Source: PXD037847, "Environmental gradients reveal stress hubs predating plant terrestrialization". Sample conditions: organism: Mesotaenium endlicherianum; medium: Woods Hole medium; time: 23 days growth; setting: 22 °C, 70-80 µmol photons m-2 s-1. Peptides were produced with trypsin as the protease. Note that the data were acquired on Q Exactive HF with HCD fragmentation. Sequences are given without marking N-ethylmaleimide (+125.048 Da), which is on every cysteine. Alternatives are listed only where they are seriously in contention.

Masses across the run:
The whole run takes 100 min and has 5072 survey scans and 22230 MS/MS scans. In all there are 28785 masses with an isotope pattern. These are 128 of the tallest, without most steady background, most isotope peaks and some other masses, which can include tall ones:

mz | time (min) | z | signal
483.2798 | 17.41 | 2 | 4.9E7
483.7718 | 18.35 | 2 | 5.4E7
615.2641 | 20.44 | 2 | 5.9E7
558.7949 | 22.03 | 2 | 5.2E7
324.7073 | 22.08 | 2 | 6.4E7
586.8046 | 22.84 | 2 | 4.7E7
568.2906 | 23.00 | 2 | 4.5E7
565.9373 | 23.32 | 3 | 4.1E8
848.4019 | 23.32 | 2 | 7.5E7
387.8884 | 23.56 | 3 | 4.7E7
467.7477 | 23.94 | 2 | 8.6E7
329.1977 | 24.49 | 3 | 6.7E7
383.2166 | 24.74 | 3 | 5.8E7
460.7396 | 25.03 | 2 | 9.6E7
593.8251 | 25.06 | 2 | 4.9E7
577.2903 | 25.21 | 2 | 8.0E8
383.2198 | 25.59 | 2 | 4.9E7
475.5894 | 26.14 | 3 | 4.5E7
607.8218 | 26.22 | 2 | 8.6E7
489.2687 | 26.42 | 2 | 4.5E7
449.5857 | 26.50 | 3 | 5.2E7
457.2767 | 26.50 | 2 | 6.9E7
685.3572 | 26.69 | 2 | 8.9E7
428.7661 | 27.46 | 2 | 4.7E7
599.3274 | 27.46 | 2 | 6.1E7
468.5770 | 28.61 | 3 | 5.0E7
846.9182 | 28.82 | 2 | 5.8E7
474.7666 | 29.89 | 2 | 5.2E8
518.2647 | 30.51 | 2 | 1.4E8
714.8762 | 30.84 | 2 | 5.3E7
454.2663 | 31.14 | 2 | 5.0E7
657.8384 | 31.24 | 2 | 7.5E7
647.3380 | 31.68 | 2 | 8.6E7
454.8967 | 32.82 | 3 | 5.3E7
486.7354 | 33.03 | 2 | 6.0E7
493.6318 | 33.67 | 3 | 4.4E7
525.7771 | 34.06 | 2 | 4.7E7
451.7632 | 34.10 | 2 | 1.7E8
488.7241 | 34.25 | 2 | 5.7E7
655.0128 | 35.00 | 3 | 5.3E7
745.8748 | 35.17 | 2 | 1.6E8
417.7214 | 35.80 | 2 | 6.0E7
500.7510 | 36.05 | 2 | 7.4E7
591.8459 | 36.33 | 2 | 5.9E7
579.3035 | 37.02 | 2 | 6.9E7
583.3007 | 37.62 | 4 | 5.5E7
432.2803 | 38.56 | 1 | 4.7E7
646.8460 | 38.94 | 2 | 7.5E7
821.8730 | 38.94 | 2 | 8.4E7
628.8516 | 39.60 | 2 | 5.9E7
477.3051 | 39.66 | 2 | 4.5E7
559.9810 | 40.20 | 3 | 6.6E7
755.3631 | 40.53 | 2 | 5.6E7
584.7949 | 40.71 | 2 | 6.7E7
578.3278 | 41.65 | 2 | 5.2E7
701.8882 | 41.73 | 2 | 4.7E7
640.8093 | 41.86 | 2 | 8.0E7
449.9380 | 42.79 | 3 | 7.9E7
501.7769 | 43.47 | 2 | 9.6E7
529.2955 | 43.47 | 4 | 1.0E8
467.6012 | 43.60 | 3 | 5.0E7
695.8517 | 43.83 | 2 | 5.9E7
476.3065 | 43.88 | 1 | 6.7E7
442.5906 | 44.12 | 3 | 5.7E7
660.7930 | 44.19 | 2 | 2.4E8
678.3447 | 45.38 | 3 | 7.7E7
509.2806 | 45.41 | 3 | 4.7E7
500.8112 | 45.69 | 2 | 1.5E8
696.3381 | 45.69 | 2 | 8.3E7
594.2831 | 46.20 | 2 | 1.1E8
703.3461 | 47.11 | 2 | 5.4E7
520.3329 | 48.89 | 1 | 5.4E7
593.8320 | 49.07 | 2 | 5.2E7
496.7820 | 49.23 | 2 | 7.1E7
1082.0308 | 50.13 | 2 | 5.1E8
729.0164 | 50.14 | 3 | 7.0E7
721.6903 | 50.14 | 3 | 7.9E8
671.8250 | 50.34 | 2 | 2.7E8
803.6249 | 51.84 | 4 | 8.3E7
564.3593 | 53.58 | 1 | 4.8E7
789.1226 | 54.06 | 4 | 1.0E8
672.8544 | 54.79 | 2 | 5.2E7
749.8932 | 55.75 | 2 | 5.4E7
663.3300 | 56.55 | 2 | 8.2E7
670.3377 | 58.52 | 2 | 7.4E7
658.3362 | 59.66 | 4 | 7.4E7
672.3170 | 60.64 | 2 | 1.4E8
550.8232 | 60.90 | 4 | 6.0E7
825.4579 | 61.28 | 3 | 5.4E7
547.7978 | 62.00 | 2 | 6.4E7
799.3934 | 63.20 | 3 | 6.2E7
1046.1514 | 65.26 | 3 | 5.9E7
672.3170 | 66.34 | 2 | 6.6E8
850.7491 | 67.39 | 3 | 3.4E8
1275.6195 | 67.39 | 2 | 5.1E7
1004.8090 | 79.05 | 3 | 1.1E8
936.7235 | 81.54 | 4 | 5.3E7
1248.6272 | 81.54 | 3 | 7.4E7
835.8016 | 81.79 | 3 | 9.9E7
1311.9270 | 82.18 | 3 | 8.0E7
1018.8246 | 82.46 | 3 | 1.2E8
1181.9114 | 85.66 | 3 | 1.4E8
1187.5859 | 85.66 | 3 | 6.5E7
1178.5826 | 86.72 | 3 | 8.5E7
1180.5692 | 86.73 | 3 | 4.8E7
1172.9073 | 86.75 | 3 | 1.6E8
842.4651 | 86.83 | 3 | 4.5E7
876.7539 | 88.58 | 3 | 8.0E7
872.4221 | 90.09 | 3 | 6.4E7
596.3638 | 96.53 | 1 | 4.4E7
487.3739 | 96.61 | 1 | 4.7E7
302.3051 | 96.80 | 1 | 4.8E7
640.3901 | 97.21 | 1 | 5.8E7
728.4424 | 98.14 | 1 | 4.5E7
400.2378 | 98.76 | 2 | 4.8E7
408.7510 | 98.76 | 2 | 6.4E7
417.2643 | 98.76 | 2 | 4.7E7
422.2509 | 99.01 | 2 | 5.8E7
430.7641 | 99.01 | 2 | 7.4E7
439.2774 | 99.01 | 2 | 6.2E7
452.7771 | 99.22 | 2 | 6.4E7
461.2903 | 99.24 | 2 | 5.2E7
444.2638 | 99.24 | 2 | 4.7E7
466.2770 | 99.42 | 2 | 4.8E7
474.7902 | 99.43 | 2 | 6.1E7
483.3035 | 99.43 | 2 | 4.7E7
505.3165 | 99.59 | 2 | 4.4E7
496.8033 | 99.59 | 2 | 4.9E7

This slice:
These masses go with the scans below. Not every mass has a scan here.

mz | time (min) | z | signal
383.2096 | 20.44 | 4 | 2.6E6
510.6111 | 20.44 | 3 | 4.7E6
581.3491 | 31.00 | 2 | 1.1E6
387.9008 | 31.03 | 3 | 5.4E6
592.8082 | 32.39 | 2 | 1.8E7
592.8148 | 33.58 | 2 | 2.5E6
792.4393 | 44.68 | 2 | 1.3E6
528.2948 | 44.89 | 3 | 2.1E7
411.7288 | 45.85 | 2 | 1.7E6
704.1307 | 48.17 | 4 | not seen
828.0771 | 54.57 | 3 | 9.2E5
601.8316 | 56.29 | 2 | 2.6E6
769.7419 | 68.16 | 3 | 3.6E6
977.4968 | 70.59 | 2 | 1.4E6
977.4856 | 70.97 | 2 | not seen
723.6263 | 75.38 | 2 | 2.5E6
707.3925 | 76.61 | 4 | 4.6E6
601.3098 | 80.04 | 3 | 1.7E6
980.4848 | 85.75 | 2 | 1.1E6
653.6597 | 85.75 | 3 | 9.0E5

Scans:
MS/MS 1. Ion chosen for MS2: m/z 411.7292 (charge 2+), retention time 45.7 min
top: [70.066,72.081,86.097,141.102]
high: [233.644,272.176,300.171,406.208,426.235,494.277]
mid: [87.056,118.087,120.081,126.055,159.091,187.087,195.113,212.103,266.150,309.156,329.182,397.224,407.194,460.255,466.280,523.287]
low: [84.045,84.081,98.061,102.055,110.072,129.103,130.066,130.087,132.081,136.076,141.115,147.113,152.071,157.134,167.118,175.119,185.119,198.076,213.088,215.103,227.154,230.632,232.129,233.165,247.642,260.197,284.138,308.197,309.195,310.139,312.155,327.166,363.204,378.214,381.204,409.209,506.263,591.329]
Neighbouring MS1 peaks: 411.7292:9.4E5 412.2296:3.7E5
Assignment: IWPPPNV (confidence 90%)
Matched peaks: 70.066 imm P | 72.081 imm V | 86.097 imm L/I | 87.056 imm N | 118.087 y1 | 159.091 imm W | 167.118 internal-PP-CO | 195.113 internal-PP | 212.103 internal-PN | 215.103 y2-NH3 | 232.129 y2 | 272.176 a2 | 284.138 internal-WP | 300.171 b2 | 309.156 internal-PPN | 312.155 y3-NH3 | 329.182 y3 | 397.224 b3 | 406.208 internal-PPPN | 409.209 y4-NH3 | 426.235 y4 | 466.280 a4 | 494.277 b4 | 506.263 y5-NH3 | 523.287 y5 | 591.329 b5

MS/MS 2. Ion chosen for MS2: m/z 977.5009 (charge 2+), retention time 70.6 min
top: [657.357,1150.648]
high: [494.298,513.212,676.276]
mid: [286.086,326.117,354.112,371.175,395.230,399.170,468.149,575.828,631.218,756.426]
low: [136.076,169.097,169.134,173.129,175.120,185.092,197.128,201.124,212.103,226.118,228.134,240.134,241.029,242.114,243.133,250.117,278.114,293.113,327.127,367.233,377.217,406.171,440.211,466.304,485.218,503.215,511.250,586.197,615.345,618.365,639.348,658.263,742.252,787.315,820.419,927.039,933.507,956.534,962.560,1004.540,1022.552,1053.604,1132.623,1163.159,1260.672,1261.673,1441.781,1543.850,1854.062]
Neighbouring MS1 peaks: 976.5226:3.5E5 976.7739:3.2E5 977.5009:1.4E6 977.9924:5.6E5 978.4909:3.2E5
Assignment: CGINYQPPTVVPGGDLAK (confidence 90%)
Matched peaks: 136.076 imm Y | 169.134 internal-VP-CO | 197.128 internal-VP | 201.124 y2-NH3 | 212.103 internal-PGG | 226.118 internal-QP | 228.134 internal-IN | 250.117 internal-NY-CO | 278.114 internal-NY | 286.086 b2 | 327.127 internal-PGGD | 371.175 a3 | 395.230 internal-PPTV | 399.170 b3 | 406.171 internal-NYQ | 440.211 internal-PGGDL | 485.218 a4 | 494.298 internal-PPTVV | 511.250 internal-PGGDLA | 513.212 b4 | 575.828 y12^2+ | 639.348 y7-H2O | 657.357 y7 | 658.263 b5-H2O | 676.276 b5 | 756.426 y8 | 787.315 b6-NH3 | 956.534 y10 | 1053.604 y11 | 1150.648 y12 | 1261.673 y13-NH3 | 1441.781 y14

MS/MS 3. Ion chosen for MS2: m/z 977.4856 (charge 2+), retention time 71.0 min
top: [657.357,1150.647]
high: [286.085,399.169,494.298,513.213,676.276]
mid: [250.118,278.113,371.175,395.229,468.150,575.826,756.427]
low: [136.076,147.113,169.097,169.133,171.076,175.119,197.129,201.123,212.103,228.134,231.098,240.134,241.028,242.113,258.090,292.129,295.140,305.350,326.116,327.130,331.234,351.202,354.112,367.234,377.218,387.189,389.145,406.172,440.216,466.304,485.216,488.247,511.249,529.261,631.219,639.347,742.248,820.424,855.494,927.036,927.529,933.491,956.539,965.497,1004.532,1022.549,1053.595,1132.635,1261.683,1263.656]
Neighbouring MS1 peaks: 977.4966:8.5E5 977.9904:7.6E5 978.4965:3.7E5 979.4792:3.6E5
Same precursor as scan 2 and at about the same time. The peaks in common include scan 2's b4, b5, y7, y8, y10, y11, y12 and y12^2+.
Assignment: CGINYQPPTVVPGGDLAK (confidence 99%)
Matched peaks: 136.076 imm Y | 147.113 y1 | 169.133 internal-VP-CO | 197.129 internal-VP | 201.123 y2-NH3 | 212.103 internal-PGG | 228.134 internal-IN | 250.118 internal-NY-CO | 258.090 a2 | 278.113 internal-NY | 286.085 b2 | 292.129 internal-YQ | 327.130 internal-PGGD | 331.234 y3 | 371.175 a3 | 395.229 internal-PPTV | 399.169 b3 | 406.172 internal-NYQ | 440.216 internal-PGGDL | 485.216 a4 | 494.298 internal-PPTVV | 511.249 internal-PGGDLA | 513.213 b4 | 575.826 y12^2+ | 639.347 y7-H2O | 657.357 y7 | 676.276 b5 | 756.427 y8 | 855.494 y9 | 956.539 y10 | 1053.595 y11 | 1132.635 y12-H2O | 1150.647 y12 | 1261.683 y13-NH3

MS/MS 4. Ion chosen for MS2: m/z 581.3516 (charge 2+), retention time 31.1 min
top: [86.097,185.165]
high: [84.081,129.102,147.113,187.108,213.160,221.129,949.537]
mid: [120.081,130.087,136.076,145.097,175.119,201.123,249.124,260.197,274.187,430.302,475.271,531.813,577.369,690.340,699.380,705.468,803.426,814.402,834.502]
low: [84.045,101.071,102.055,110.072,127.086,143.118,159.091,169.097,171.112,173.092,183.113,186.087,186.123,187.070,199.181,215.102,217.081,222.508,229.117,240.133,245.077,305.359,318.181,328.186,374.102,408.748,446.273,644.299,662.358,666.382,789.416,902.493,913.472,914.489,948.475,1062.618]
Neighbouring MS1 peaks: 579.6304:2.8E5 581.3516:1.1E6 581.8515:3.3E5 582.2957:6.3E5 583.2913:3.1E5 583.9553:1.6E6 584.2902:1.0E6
Assignment: VLDQ[Deamidated]KFGIIK (confidence 99%)
Matched peaks: 84.081 imm K-NH3 | 86.097 imm L/I | 120.081 imm F | 129.102 y1-H2O | 130.087 y1-NH3 | 143.118 internal-GI-CO | 147.113 y1 | 171.112 internal-GI | 185.165 a2 | 201.123 internal-LD-CO | 213.160 b2 | 217.081 internal-DQ[Deamidated]-CO | 229.117 internal-LD | 245.077 internal-DQ[Deamidated] | 260.197 y2 | 318.181 internal-FGI | 328.186 b3 | 430.302 y4 | 446.273 internal-KFGI | 475.271 y8^2+ | 531.813 y9^2+ | 577.369 y5 | 705.468 y6 | 789.416 b7 | 834.502 y7 | 902.493 b8 | 949.537 y8 | 1062.618 y9

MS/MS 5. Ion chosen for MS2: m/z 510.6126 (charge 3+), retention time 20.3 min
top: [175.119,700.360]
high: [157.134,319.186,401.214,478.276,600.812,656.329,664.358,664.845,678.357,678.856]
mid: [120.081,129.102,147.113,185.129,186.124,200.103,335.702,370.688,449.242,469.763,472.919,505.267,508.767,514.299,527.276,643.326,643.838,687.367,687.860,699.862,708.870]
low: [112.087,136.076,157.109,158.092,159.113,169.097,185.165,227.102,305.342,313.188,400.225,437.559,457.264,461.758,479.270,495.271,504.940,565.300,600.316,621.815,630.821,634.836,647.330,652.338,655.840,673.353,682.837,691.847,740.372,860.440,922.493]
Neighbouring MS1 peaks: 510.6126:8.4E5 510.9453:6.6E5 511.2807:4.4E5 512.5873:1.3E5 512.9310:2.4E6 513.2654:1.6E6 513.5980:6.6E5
Assignment: LAQFDRERIPER (confidence 99%)
Matched peaks: 112.087 imm R-NH3 | 120.081 imm F | 157.109 y1-H2O | 157.134 a2 | 158.092 y1-NH3 | 175.119 y1 | 185.129 b2 | 200.103 internal-AQ | 227.102 internal-PE | 313.188 b3 | 335.702 y5^2+ | 400.225 y6^2+ | 401.214 y3 | 469.763 y7-NH3^2+ | 472.919 y11^3+ | 478.276 y7^2+ | 504.940 parent-NH3^3+ | 508.767 b8^2+ | 514.299 y4 | 527.276 y8-NH3^2+ | 600.316 y9-H2O^2+ | 600.812 y9-NH3^2+ | 664.845 y10-NH3^2+ | 673.353 y10^2+ | 678.357 b11^2+ | 678.856 b11^2+ iso1 | 699.862 y11-H2O^2+ | 700.360 y11-NH3^2+ | 708.870 y11^2+

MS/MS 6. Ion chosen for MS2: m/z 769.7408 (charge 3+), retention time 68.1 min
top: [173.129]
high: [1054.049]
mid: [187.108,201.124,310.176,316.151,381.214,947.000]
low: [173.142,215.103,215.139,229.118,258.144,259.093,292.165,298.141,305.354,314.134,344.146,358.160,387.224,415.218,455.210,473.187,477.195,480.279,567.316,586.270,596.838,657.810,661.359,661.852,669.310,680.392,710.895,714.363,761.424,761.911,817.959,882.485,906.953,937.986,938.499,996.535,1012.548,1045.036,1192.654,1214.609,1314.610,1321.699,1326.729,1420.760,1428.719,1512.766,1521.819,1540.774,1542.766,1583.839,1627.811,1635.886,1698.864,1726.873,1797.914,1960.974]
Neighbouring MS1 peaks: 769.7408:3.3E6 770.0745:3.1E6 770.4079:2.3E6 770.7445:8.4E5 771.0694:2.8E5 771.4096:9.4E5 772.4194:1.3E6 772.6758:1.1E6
Assignment: TVDVEELTVEERNLLSVAYK (confidence 99%)
Matched peaks: 173.129 a2 | 187.108 internal-SV | 201.124 b2 | 215.103 internal-VD | 215.139 internal-LT | 229.118 internal-VE | 258.144 internal-SVA | 259.093 internal-EE | 292.165 y2-H2O | 298.141 b3-H2O | 310.176 y2 | 316.151 b3 | 344.146 internal-DVE | 358.160 internal-VEE | 381.214 y3 | 387.224 a4 | 415.218 b4 | 473.187 internal-DVEE | 480.279 y4 | 567.316 y5 | 596.838 y10^2+ | 661.359 y11^2+ | 680.392 y6 | 710.895 y12^2+ | 761.424 y13^2+ | 817.959 y14^2+ | 882.485 y15^2+ | 937.986 y16-H2O^2+ | 938.499 y16-NH3^2+ | 947.000 y16^2+ | 996.535 y17^2+ | 1045.036 y18-H2O^2+ | 1054.049 y18^2+ | 1192.654 y10 | 1321.699 y11 | 1420.760 y12 | 1521.819 y13 | 1627.811 b14

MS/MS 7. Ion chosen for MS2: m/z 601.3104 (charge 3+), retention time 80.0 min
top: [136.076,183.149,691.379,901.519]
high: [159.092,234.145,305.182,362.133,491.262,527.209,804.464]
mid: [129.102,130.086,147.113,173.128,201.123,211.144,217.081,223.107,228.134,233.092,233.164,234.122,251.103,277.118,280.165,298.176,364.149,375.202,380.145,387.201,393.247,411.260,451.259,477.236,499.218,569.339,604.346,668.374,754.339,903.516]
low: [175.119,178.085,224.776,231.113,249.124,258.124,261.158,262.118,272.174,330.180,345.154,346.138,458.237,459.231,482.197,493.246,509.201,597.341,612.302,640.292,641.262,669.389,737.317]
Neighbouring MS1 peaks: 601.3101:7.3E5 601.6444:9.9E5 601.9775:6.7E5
Assignment: YSEFINFPISLWASK (confidence 99%)
Matched peaks: 129.102 y1-H2O | 130.086 y1-NH3 | 136.076 imm Y | 147.113 y1 | 159.092 imm W | 173.128 internal-IS-CO | 183.149 internal-PI-CO | 201.123 internal-IS | 211.144 internal-PI | 217.081 internal-SE | 223.107 a2 | 228.134 internal-IN | 233.092 b2-H2O | 233.164 internal-FI-CO | 234.122 internal-NF-CO | 234.145 y2 | 249.124 internal-EF-CO | 251.103 b2 | 258.124 internal-WA | 261.158 internal-FI | 262.118 internal-NF | 277.118 internal-EF | 280.165 internal-PIS-H2O | 298.176 internal-PIS | 305.182 y3 | 345.154 internal-WAS | 346.138 internal-SEF-H2O | 362.133 b3-H2O | 364.149 internal-SEF | 375.202 internal-FIN | 380.145 b3 | 387.201 internal-SLW | 411.260 internal-PISL | 451.259 y8^2+ | 458.237 internal-SLWA | 477.236 internal-SEFI | 491.262 y4 | 499.218 a4 | 509.201 b4-H2O | 527.209 b4 | 597.341 internal-PISLW | 604.346 y5 | 612.302 a5 | 640.292 b5 | 668.374 internal-PISLWA | 691.379 y6 | 737.317 b6-NH3 | 754.339 b6 | 804.464 y7 | 901.519 y8

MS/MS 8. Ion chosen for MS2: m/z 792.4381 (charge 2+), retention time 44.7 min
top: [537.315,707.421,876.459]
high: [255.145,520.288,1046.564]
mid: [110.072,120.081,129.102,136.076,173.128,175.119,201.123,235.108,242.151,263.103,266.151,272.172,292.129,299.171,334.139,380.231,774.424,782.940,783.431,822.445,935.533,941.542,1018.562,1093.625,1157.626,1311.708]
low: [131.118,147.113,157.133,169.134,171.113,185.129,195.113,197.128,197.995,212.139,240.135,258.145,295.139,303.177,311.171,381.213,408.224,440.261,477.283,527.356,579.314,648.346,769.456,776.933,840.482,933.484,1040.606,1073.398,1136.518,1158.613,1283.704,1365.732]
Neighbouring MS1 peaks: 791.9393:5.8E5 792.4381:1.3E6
Assignment: SIGSFRLDGIPPAPR picked at isotope +1 (confidence 50%); SLGSFRLDGIPPAPR picked at isotope +1 (confidence 50%)
Mass alone cannot separate the I and L versions.
Matched peaks, taking the likeliest candidate: 120.081 imm F | 171.113 internal-IG | 173.128 a2 | 175.119 y1 | 195.113 internal-PP | 201.123 b2 | 235.108 internal-SF | 240.135 b3-H2O | 255.145 y2-NH3 | 258.145 b3 | 266.151 internal-PPA | 272.172 y2 | 292.129 internal-GSF | 440.261 y4 | 520.288 y5-NH3 | 537.315 y5 | 648.346 b6 | 707.421 y7 | 782.940 parent-H2O^2+ | 783.431 parent-NH3^2+ | 822.445 y8 | 876.459 b8 | 933.484 b9 | 935.533 y9 | 1046.564 b10 | 1283.704 a13 | 1311.708 b13 | 1365.732 y13-NH3

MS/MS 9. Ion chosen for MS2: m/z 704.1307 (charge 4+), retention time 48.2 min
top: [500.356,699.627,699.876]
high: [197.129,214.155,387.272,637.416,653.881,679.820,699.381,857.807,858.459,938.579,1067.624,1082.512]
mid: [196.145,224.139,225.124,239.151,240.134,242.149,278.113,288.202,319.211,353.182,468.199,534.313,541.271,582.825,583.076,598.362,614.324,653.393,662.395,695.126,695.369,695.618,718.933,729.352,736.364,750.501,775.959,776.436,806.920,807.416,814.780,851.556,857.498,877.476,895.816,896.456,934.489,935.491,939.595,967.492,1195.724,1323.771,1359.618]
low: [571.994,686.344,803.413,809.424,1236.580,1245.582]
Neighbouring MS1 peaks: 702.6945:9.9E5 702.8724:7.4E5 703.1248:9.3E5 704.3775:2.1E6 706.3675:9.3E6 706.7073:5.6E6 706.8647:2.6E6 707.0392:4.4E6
Assignment: QLEDGRTLADYNIQKESTLHLVLR picked at isotope +1 (confidence 70%); QLEDGRTLADYDIQKESTLHLVLR (confidence 20%)
The fragments do not clearly separate these candidates.
Matched peaks, taking the likeliest candidate: 214.155 a2 | 224.139 b2-H2O | 225.124 b2-NH3 | 242.149 b2 | 278.113 internal-YN | 288.202 y2 | 319.211 y5^2+ | 353.182 b3-H2O | 387.272 y3 | 500.356 y4 | 534.313 y9^2+ | 541.271 b10-H2O^2+ | 571.994 y14^3+ | 598.362 y10^2+ | 637.416 y5 | 653.393 y11-H2O^2+ | 653.881 y11-NH3^2+ | 662.395 y11^2+ | 679.820 b12-H2O^2+ | 699.381 parent-H2O^4+ | 699.627 parent-NH3^4+ | 699.876 parent-NH3^4+ iso1 | 718.933 y12^2+ | 736.364 b13-H2O^2+ | 750.501 y6 | 775.959 y13^2+ | 776.436 y20^3+ | 809.424 b21^3+ | 814.780 y21^3+ | 851.556 y7 | 857.498 y14^2+ | 896.456 b8-NH3 | 938.579 y8 | 967.492 b9-NH3 | 1067.624 y9 | 1082.512 b10-NH3 | 1195.724 y10 | 1245.582 b11-NH3 | 1323.771 y11 | 1359.618 b12-NH3

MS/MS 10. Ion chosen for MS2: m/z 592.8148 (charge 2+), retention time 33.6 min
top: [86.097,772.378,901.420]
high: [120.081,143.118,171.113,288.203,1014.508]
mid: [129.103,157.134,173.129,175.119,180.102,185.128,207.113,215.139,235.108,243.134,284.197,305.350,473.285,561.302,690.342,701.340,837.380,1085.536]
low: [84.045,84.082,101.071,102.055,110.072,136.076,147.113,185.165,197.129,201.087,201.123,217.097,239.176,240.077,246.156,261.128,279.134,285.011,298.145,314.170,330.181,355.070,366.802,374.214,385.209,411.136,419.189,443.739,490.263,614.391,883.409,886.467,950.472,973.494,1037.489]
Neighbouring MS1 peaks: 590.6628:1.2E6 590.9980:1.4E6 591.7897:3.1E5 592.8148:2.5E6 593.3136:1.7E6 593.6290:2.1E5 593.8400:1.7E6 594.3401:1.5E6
Assignment: VALEACVQAR (confidence 90%)
Matched peaks: 84.045 imm E-H2O | 86.097 imm L/I | 101.071 imm Q | 102.055 imm E | 143.118 a2 | 157.134 internal-AL-CO | 171.113 b2 | 175.119 y1 | 185.128 internal-AL | 201.087 internal-EA | 215.139 internal-LE-CO | 243.134 internal-LE | 246.156 y2 | 284.197 b3 | 314.170 internal-ALE | 374.214 y3 | 385.209 internal-ALEA | 473.285 y4 | 701.340 y5 | 772.378 y6 | 883.409 y7-H2O | 901.420 y7 | 1014.508 y8 | 1085.536 y9

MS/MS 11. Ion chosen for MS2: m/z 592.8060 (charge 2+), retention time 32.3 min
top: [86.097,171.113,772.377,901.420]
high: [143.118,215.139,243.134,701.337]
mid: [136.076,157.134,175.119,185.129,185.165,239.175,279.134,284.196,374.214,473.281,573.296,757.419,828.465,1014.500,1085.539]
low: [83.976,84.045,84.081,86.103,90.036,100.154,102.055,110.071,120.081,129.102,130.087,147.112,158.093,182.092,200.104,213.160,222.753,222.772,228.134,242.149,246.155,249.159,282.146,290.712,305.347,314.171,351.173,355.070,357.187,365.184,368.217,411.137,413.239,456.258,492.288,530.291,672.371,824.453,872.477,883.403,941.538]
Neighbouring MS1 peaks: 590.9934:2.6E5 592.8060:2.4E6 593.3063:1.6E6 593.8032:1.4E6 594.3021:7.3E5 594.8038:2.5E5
Same precursor as scan 10. The peaks in common include that scan's y2, y3, y4, y5, y6, y7, y8 and y9.
Assignment: VALEACVQAR (confidence 99%)
Matched peaks: 84.045 imm E-H2O | 86.097 imm L/I | 102.055 imm E | 143.118 a2 | 157.134 internal-AL-CO | 158.093 y1-NH3 | 171.113 b2 | 175.119 y1 | 185.129 internal-AL | 200.104 internal-QA | 215.139 internal-LE-CO | 228.134 internal-VQ | 243.134 internal-LE | 246.155 y2 | 284.196 b3 | 314.171 internal-ALE | 351.173 y5^2+ | 357.187 y3-NH3 | 374.214 y3 | 413.239 b4 | 456.258 y4-NH3 | 473.281 y4 | 701.337 y5 | 772.377 y6 | 883.403 y7-H2O | 901.420 y7 | 1014.500 y8 | 1085.539 y9

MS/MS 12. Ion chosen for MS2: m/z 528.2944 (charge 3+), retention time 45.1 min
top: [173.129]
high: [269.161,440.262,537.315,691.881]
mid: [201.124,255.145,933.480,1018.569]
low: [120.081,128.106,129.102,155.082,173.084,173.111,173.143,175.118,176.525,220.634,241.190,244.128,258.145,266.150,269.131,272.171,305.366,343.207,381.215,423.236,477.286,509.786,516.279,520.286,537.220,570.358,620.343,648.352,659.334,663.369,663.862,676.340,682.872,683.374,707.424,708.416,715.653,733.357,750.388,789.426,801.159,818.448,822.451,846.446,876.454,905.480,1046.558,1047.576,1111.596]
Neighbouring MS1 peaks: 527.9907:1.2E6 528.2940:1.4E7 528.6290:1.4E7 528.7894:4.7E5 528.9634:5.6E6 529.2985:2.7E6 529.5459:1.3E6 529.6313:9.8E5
Assignment: SIGSFRLDGIPPAPR (confidence 50%); SLGSFRLDGIPPAPR (confidence 50%)
Mass alone cannot separate the I and L versions.
Matched peaks, taking the likeliest candidate: 120.081 imm F | 173.129 a2 | 175.118 y1 | 201.124 b2 | 220.634 y4^2+ | 255.145 y2-NH3 | 258.145 b3 | 266.150 internal-PPA | 269.161 y5^2+ | 272.171 y2 | 343.207 y3 | 381.215 b7^2+ | 423.236 y4-NH3 | 440.262 y4 | 520.286 y5-NH3 | 537.315 y5 | 648.352 b6 | 663.369 y12^2+ | 682.872 y13-H2O^2+ | 683.374 y13-NH3^2+ | 691.881 y13^2+ | 707.424 y7 | 822.451 y8 | 876.454 b8 | 905.480 a9 | 933.480 b9 | 1018.569 a10 | 1046.558 b10

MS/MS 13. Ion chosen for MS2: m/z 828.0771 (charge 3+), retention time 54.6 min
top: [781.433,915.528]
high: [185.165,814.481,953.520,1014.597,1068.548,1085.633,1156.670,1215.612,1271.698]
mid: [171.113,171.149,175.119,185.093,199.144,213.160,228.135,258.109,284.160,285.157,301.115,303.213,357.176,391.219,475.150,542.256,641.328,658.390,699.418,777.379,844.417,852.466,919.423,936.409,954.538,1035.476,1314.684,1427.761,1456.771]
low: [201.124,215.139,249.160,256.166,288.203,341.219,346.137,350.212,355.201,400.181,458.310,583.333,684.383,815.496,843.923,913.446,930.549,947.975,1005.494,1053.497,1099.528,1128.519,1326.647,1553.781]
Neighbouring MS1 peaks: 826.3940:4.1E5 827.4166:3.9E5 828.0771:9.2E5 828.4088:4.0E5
Assignment: PEYNM[Oxidation]FTRIVFDTAPTGHTLR (confidence 99%)
Matched peaks: 175.119 y1 | 288.203 y2 | 391.219 y7^2+ | 583.333 y5 | 684.383 y6 | 781.433 y7 | 852.466 y8 | 953.520 y9 | 1068.548 y10 | 1215.612 y11 | 1314.684 y12 | 1427.761 y13

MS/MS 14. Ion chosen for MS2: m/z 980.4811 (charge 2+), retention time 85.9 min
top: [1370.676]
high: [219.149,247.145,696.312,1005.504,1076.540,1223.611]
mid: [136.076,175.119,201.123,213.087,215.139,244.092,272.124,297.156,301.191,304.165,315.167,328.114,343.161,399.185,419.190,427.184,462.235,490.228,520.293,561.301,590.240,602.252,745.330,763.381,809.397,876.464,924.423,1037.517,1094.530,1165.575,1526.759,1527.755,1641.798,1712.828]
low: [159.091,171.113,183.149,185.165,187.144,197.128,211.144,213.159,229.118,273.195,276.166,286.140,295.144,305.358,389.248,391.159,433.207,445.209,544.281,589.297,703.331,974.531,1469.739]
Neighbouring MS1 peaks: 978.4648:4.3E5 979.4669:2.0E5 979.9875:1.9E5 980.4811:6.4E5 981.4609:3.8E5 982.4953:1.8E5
Assignment: FVADGVFFAELNEMLTR picked at isotope +1 (confidence 99%)
Matched peaks: 171.113 internal-VA | 175.119 y1 | 187.144 internal-LT-CO | 197.128 internal-LT-H2O | 215.139 internal-LT | 219.149 a2 | 244.092 internal-NE | 247.145 b2 | 272.124 internal-DGV | 276.166 y2 | 286.140 internal-VAD | 295.144 internal-FF | 304.165 internal-GVF | 343.161 internal-VADG | 389.248 y3 | 419.190 internal-DGVF | 433.207 b4 | 462.235 a5 | 490.228 b5 | 520.293 y4 | 561.301 a6 | 589.297 b6 | 763.381 y6 | 876.464 y7 | 1005.504 y8 | 1076.540 y9 | 1223.611 y10 | 1370.676 y11 | 1469.739 y12 | 1526.759 y13 | 1527.755 y13 iso1 | 1641.798 y14 | 1712.828 y15

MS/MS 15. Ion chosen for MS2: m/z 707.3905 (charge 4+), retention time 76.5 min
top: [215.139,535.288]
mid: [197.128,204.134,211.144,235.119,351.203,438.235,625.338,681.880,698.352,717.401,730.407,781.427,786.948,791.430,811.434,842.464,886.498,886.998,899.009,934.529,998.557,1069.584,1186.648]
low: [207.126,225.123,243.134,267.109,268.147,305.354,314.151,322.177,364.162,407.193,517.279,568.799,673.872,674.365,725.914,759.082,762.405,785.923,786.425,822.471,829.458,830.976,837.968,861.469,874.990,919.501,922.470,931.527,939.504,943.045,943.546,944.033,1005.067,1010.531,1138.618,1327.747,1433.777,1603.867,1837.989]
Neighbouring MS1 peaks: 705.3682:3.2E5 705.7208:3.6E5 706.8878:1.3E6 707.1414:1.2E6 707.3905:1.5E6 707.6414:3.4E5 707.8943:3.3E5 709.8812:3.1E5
Assignment: unknown

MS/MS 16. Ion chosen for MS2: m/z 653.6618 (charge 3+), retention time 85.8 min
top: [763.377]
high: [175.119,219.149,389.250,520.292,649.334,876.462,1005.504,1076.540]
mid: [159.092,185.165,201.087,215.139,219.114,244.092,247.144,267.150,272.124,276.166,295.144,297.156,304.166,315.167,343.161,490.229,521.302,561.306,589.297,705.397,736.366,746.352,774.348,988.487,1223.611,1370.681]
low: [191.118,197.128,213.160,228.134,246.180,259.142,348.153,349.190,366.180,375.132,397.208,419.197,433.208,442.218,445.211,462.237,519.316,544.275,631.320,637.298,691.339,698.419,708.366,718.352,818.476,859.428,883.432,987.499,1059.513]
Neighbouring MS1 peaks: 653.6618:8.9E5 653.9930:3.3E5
Assignment: FVADGVFFAELNEMLTR (confidence 99%)
Matched peaks: 175.119 y1 | 191.118 internal-FA-CO | 197.128 internal-LT-H2O | 201.087 internal-AE | 215.139 internal-LT | 219.114 internal-FA | 219.149 a2 | 228.134 internal-LN | 244.092 internal-NE | 247.144 b2 | 259.142 y2-NH3 | 267.150 internal-FF-CO | 272.124 internal-DGV | 276.166 y2 | 295.144 internal-FF | 304.166 internal-GVF | 343.161 internal-VADG | 348.153 internal-FAE | 366.180 internal-FFA | 375.132 internal-NEM | 389.250 y3 | 433.208 b4 | 462.237 a5 | 490.229 b5 | 520.292 y4 | 561.306 a6 | 589.297 b6 | 631.320 y5-H2O | 649.334 y5 | 718.352 b7-H2O | 736.366 b7 | 746.352 y6-NH3 | 763.377 y6 | 859.428 y7-NH3 | 876.462 y7 | 883.432 b8 | 987.499 y8-H2O | 1005.504 y8 | 1059.513 y9-NH3 | 1076.540 y9 | 1223.611 y10 | 1370.681 y11

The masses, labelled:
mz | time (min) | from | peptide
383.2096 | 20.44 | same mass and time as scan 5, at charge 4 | LAQFDRERIPER
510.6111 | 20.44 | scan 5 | LAQFDRERIPER
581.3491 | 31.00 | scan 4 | VLDQ[Deamidated]KFGIIK
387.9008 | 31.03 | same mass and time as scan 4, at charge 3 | VLDQ[Deamidated]KFGIIK
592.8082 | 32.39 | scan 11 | VALEACVQAR
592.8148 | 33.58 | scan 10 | VALEACVQAR
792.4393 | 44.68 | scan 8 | SIGSFRLDGIPPAPR picked at isotope +1 (I or L uncertain)
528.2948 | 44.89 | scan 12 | SIGSFRLDGIPPAPR (I or L uncertain)
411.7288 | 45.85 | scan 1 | IWPPPNV
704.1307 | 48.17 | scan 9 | QLEDGRTLADYNIQKESTLHLVLR picked at isotope +1 (uncertain)
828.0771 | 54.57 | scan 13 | PEYNM[Oxidation]FTRIVFDTAPTGHTLR
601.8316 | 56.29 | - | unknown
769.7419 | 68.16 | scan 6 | TVDVEELTVEERNLLSVAYK
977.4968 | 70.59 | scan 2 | CGINYQPPTVVPGGDLAK
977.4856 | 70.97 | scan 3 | CGINYQPPTVVPGGDLAK
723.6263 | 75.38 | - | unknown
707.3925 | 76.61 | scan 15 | unknown
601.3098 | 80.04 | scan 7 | YSEFINFPISLWASK
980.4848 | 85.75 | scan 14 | FVADGVFFAELNEMLTR picked at isotope +1
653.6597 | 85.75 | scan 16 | FVADGVFFAELNEMLTR